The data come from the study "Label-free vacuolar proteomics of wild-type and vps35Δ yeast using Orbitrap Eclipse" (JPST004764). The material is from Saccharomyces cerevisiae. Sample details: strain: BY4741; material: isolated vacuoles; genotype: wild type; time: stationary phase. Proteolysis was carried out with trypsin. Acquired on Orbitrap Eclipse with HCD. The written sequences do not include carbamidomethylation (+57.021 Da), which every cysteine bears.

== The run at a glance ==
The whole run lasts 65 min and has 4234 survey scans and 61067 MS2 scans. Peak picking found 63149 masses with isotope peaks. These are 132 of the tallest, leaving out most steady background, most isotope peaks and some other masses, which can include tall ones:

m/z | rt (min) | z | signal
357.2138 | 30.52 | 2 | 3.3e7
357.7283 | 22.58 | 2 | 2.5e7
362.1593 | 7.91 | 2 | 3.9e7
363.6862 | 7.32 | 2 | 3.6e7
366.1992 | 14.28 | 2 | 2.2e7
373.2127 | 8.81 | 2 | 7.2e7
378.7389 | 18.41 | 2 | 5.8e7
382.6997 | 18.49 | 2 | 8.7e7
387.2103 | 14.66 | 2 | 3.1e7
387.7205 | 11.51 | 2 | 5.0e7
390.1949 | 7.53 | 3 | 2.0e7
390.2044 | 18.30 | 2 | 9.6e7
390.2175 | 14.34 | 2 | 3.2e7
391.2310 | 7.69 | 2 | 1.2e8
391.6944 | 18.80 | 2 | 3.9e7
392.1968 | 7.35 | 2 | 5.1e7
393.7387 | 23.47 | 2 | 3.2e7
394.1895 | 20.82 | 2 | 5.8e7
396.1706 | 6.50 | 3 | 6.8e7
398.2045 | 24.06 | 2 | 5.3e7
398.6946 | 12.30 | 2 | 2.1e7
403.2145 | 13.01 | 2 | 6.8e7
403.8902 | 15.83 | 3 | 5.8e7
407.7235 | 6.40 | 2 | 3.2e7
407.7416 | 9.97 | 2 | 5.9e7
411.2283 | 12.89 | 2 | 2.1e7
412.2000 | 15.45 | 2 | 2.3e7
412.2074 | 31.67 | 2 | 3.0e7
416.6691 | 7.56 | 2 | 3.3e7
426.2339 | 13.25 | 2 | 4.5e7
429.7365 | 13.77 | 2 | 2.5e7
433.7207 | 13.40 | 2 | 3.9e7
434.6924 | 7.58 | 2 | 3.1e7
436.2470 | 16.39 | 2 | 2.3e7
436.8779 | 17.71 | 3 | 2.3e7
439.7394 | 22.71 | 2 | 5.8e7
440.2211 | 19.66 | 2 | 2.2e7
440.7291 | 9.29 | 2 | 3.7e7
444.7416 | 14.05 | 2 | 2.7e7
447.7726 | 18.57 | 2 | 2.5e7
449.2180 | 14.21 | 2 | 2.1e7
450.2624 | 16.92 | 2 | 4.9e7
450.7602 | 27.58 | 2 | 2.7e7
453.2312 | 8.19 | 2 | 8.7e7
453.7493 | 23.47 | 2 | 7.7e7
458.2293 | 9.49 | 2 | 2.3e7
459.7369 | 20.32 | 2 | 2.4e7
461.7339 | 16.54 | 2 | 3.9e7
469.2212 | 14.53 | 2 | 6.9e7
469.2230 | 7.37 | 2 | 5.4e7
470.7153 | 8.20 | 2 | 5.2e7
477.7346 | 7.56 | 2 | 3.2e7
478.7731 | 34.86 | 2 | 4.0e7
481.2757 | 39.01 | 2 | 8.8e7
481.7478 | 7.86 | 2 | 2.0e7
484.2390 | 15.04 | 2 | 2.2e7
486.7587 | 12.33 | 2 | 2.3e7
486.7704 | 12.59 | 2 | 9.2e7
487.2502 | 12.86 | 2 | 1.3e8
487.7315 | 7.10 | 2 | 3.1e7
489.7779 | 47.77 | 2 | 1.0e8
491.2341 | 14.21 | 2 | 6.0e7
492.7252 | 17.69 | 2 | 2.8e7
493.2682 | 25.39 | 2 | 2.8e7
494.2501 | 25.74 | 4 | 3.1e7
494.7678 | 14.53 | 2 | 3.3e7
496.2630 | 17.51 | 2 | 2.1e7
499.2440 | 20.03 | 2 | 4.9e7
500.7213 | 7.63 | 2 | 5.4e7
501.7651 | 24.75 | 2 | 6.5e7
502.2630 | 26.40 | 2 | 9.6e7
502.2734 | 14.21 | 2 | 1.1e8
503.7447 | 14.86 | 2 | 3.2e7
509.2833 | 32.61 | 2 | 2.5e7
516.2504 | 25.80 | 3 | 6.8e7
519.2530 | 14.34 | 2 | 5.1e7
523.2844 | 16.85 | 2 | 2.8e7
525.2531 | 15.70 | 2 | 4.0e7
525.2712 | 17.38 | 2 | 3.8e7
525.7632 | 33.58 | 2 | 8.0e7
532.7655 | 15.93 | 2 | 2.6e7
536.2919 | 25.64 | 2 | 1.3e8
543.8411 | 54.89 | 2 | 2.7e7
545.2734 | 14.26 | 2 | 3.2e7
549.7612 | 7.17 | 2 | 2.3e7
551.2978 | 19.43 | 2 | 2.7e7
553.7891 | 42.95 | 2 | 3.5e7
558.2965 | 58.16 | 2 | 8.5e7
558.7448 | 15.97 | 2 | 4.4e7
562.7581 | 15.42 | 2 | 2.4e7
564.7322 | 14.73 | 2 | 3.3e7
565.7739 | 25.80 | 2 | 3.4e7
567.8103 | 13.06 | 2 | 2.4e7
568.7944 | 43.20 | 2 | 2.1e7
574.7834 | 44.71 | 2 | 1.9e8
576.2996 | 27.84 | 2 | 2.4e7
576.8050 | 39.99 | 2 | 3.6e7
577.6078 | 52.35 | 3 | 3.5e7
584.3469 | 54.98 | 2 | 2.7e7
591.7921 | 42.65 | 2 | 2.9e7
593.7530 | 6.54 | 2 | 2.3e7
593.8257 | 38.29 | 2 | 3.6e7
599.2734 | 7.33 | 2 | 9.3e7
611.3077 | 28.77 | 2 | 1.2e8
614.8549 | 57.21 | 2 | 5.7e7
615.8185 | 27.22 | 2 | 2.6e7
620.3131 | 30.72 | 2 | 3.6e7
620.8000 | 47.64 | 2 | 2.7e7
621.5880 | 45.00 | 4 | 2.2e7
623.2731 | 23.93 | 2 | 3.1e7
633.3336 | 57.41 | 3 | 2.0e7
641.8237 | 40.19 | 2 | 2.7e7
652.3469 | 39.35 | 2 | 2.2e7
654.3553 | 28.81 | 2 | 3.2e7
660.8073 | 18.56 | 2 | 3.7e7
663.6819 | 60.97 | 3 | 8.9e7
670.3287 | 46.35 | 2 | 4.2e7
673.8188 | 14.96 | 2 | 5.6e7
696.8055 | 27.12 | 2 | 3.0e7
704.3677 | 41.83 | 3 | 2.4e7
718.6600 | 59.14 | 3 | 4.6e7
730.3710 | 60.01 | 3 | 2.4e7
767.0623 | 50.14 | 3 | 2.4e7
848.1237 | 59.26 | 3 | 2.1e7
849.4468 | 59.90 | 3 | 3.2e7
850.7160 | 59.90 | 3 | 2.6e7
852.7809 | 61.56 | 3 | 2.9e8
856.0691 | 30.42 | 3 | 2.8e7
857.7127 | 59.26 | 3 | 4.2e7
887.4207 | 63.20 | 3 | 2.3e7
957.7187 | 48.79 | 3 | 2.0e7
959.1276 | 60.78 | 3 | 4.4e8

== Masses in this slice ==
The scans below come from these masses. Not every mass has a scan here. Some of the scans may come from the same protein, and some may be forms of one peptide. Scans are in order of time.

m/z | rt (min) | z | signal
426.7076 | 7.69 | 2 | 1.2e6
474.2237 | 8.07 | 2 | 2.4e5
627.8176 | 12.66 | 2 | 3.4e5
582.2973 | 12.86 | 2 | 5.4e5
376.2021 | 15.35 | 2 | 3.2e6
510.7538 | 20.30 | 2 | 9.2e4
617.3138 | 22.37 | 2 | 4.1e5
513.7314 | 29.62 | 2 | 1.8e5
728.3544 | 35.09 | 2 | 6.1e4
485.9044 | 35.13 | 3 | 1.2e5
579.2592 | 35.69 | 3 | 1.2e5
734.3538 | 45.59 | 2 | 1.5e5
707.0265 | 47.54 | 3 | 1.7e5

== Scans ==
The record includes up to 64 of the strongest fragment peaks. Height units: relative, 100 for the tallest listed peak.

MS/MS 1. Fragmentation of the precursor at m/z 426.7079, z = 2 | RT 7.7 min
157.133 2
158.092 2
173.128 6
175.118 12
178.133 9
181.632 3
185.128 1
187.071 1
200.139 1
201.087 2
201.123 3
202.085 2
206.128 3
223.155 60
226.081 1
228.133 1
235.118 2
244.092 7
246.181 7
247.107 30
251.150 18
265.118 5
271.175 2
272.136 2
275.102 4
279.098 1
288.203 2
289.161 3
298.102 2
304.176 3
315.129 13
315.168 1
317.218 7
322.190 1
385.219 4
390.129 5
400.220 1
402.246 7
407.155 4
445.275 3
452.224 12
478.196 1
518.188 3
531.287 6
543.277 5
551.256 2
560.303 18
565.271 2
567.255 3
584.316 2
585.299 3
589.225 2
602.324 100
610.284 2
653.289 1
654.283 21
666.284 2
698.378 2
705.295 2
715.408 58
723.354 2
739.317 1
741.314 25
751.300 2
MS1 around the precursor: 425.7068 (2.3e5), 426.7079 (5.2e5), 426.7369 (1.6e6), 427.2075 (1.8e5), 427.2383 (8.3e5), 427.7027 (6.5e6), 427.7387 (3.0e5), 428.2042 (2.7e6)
Fragment ions: 246.18 -> y2 +VK; 317.22 -> y3 +A; 445.28 -> y4 +Q; 560.30 -> y5 +D; 543.28 -> y5-17; 275.10 -> b2-18; 390.13 -> b3-18; 518.19 -> b4-18; 589.23 -> b5-18; 265.12 -> a2
Likeliest peptide: EYDQAVK, 90%
Likely also present: LSSDYNR, 2+, precursor 427.70. Ions: 175.12 -> y1; 201.12 -> b2; 289.16 -> y2; 452.22 -> y3; 567.26 -> y4; 654.28 -> y5; 741.31 -> y6

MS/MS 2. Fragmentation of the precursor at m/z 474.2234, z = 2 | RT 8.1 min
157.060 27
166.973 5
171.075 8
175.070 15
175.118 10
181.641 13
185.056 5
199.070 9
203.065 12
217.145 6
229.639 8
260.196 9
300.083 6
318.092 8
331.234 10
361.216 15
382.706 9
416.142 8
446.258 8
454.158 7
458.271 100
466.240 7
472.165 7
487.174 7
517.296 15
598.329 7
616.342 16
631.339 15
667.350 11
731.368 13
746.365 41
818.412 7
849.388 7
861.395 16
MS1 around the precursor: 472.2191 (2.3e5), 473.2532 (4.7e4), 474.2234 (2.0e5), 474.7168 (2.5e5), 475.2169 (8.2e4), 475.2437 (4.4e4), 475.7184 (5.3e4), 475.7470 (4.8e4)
Fragment ions: 175.12 -> y1 +R; 361.22 -> y3 +SV; 458.27 -> y4 +P; 229.64 -> y4(2+); 616.34 -> y6 +GT; 731.37 -> y7 +D; 818.41 -> y8 +S; 598.33 -> y6-18; 199.07 -> b2-18; 472.17 -> b5-18
Likeliest peptide: ESDGTPSVR, 99%
Likely also present: SDDNADALK, 2+, precursor 474.72. Ions: 203.07 -> b2; 260.20 -> y2; 318.09 -> b3; 331.23 -> y3; 446.26 -> y4; 517.30 -> y5; 631.34 -> y6; 746.37 -> y7; 861.40 -> y8

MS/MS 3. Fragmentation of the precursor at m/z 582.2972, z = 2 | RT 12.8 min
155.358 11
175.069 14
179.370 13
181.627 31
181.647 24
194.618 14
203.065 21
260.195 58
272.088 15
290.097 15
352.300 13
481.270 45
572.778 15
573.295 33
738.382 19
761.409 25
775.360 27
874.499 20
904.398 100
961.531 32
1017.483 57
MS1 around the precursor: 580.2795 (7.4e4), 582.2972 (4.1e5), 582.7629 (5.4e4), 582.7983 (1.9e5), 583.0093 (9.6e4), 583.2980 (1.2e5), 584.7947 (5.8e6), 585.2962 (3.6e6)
Fragment ions: 260.20 -> y2 +LK; 761.41 -> y6; 874.50 -> y7 +L; 961.53 -> y8 +S; 481.27 -> y8(2+); 203.07 -> b2 +SD; 290.10 -> b3 +S; 775.36 -> b7; 904.40 -> b8 +E; 1017.48 -> b9 +L; 272.09 -> b3-18; 175.07 -> a2; 573.30 -> precursor-18(2+)
Likeliest peptide: SDSLTRDELK, 99%

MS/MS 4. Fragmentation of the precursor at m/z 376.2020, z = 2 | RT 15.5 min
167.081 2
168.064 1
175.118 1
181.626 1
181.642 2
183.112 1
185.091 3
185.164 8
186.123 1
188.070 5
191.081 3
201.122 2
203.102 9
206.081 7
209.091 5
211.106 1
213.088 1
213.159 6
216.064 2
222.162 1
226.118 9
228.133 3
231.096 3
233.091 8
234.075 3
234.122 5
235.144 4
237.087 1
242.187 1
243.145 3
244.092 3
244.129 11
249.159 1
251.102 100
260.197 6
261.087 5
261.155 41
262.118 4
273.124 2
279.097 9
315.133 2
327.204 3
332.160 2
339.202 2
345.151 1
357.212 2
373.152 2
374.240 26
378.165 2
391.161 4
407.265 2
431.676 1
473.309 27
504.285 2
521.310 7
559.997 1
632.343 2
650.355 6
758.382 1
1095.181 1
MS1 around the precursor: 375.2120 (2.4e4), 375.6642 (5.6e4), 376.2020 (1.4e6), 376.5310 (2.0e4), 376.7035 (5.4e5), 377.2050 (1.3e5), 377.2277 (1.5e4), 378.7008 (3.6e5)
Fragment ions: nothing assigned
Likeliest peptide: not identified

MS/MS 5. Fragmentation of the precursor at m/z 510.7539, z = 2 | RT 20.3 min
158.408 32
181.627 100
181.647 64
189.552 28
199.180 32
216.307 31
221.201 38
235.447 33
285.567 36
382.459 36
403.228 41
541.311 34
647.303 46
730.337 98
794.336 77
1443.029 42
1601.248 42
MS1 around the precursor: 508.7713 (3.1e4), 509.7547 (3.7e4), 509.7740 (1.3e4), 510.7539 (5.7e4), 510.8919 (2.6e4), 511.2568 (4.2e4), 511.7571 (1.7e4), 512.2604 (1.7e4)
Fragment ions: 403.23 -> y3 +IDR; 647.30 -> y5 +ED; 794.34 -> y6 +M[Oxidation]; 730.34 -> y6-64; 199.18 -> a2
Likeliest peptide: LIM[Oxidation]EDIDR, 90%

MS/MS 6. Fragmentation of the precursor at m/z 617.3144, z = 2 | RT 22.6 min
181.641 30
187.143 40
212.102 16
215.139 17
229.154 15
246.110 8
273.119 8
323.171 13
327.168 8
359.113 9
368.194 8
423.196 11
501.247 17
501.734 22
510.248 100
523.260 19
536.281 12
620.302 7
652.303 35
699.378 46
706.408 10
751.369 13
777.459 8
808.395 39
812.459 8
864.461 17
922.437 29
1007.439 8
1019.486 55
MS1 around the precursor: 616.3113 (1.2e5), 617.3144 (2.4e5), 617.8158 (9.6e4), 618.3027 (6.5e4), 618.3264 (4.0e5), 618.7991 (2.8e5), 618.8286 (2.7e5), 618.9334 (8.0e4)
Fragment ions: 523.26 -> y4; 652.30 -> y5 +E; 751.37 -> y6 +V; 808.40 -> y7 +G; 922.44 -> y8 +N; 1019.49 -> y9 +P; 510.25 -> y9(2+); 215.14 -> b2 +TL; 501.25 -> y9-18(2+); 501.73 -> y9-17(2+); 187.14 -> a2; 212.10 -> int(PN); 368.19 -> int(PNGV)
Likeliest peptide: TLPNGVEYQGR, 99%

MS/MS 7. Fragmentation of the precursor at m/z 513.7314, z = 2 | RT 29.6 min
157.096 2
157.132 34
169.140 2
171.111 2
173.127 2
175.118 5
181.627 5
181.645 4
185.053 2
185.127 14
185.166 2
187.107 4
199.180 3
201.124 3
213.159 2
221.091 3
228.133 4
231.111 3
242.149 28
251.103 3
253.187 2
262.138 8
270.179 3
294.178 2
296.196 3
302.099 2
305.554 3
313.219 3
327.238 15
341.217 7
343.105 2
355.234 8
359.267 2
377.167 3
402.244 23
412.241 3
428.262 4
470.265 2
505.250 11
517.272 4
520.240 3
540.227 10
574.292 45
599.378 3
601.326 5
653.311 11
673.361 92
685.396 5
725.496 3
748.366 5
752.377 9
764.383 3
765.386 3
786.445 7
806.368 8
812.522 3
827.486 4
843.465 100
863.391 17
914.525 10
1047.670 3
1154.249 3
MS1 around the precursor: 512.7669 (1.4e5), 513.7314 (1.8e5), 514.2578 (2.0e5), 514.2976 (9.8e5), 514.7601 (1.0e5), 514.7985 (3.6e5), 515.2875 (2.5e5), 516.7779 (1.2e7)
Fragment ions: 294.18 -> y2 +FK; 806.37 -> y6; 863.39 -> y7 +G; 221.09 -> b2 +YG
Likeliest peptide: YGGYEYFK, 35%

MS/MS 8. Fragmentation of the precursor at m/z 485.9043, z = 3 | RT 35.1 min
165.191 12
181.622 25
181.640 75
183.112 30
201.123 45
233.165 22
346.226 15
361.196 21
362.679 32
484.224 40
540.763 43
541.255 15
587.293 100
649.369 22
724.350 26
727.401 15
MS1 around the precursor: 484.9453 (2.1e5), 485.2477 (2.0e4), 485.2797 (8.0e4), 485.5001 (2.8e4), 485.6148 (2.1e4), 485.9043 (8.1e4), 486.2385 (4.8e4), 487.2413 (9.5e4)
Fragment ions: 361.20 -> y2 +WR; 587.29 -> y4 +PE; 724.35 -> y5 +H; 362.68 -> y5(2+); 484.22 -> y7(2+) +NE; 540.76 -> y8(2+) +L; 201.12 -> a2
Likeliest peptide: EVFLNEHPEWR, 99%

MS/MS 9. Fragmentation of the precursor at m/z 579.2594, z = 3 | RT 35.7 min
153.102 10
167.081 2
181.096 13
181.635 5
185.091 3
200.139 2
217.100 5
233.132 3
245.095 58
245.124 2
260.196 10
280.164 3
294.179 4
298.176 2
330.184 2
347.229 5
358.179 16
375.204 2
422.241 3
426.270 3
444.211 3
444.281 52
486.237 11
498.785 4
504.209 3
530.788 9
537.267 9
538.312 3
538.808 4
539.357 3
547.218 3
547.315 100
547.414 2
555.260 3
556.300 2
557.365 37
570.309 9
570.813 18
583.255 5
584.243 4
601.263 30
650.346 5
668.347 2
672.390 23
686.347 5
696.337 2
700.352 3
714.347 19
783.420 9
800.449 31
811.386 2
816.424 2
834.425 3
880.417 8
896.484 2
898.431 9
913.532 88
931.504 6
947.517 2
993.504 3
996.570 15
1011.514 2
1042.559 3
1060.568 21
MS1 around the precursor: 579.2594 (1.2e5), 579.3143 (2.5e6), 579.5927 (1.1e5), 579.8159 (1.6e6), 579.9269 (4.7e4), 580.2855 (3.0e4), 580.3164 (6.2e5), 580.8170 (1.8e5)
Fragment ions: nothing assigned
Likeliest peptide: none found

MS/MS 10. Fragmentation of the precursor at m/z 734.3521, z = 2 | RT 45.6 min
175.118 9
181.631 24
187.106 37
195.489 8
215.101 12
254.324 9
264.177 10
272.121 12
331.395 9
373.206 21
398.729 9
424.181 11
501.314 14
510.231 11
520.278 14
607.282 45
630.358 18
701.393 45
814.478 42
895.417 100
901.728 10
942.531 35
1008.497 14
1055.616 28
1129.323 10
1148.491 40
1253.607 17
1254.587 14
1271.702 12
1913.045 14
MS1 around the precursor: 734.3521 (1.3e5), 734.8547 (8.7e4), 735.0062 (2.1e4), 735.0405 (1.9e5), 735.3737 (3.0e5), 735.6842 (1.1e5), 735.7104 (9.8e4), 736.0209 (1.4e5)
Fragment ions: 373.21 -> y3 +PEK; 520.28 -> y4 +F; 895.42 -> y7 +PYD; 1008.50 -> y8 +I; 1253.61 -> y11 +GST; 215.10 -> b2 +DV; 272.12 -> b3 +G; 187.11 -> a2
Likeliest peptide: DVGSTIPYDFPEK, 99%

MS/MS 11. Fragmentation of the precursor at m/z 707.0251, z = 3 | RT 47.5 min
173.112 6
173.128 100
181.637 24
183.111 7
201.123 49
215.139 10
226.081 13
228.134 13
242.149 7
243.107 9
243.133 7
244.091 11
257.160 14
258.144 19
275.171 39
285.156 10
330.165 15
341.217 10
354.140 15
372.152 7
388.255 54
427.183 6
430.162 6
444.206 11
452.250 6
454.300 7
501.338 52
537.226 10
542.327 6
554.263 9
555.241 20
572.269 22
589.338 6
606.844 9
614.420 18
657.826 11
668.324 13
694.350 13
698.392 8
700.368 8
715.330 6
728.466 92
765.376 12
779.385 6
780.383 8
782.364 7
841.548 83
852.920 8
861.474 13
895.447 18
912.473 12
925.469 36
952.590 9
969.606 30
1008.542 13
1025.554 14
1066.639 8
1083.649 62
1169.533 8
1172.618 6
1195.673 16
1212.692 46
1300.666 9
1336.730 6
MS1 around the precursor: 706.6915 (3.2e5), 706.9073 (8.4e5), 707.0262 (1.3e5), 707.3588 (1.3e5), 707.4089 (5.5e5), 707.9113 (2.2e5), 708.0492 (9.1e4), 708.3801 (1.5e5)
Fragment ions: 715.33 -> y5; 925.47 -> y7 +PI; 1300.67 -> y10 +EFV; 700.37 -> y11(2+) +V; 779.39 -> y13(2+) +GT; 852.92 -> y14(2+) +F; 228.13 -> b2 +IN; 285.16 -> b3 +G; 861.47 -> y7-64; 257.16 -> a3
Likeliest peptide: INGQFGTVEFVPIHFM[Oxidation]HK as its M+2 isotope, 55%

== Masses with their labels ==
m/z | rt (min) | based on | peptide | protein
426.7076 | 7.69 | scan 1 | EYDQAVK | SGT2
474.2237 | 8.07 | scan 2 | ESDGTPSVR | VAM7
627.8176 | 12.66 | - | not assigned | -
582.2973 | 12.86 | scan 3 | SDSLTRDELK | CDC11
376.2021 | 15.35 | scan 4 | not assigned | -
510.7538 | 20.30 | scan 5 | LIM[Oxidation]EDIDR | CDC11
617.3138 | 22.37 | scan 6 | TLPNGVEYQGR | TPS1
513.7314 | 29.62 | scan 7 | YGGYEYFK (only a guess) | PIC2, if the peptide is right
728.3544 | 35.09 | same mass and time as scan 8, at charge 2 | EVFLNEHPEWR | TPS1
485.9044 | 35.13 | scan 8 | EVFLNEHPEWR | TPS1
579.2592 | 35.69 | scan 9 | not assigned | -
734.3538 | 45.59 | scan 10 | DVGSTIPYDFPEK | VAM7
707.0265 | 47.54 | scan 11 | INGQFGTVEFVPIHFM[Oxidation]HK as its M+2 isotope (uncertain) | TPS1, if the peptide is right

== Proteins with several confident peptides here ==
- Scans 2 and 10: 2 peptides of Vacuolar morphogenesis protein 7 (VAM7, P32912). These scans cover residues 55-67 and 156-164 of its 316 residues.
- Scans 3 and 5: 2 peptides of Cell division control protein 11 (CDC11, P32458). These scans cover residues 173-182 and 187-194 of its 415 residues.
- Scans 6 and 8: 2 peptides of Alpha,alpha-trehalose-phosphate synthase [UDP-forming] 56 kDa subunit (TPS1, Q00764). These scans cover residues 236-246 and 308-318 of its 495 residues. Scan 11 may belong here too.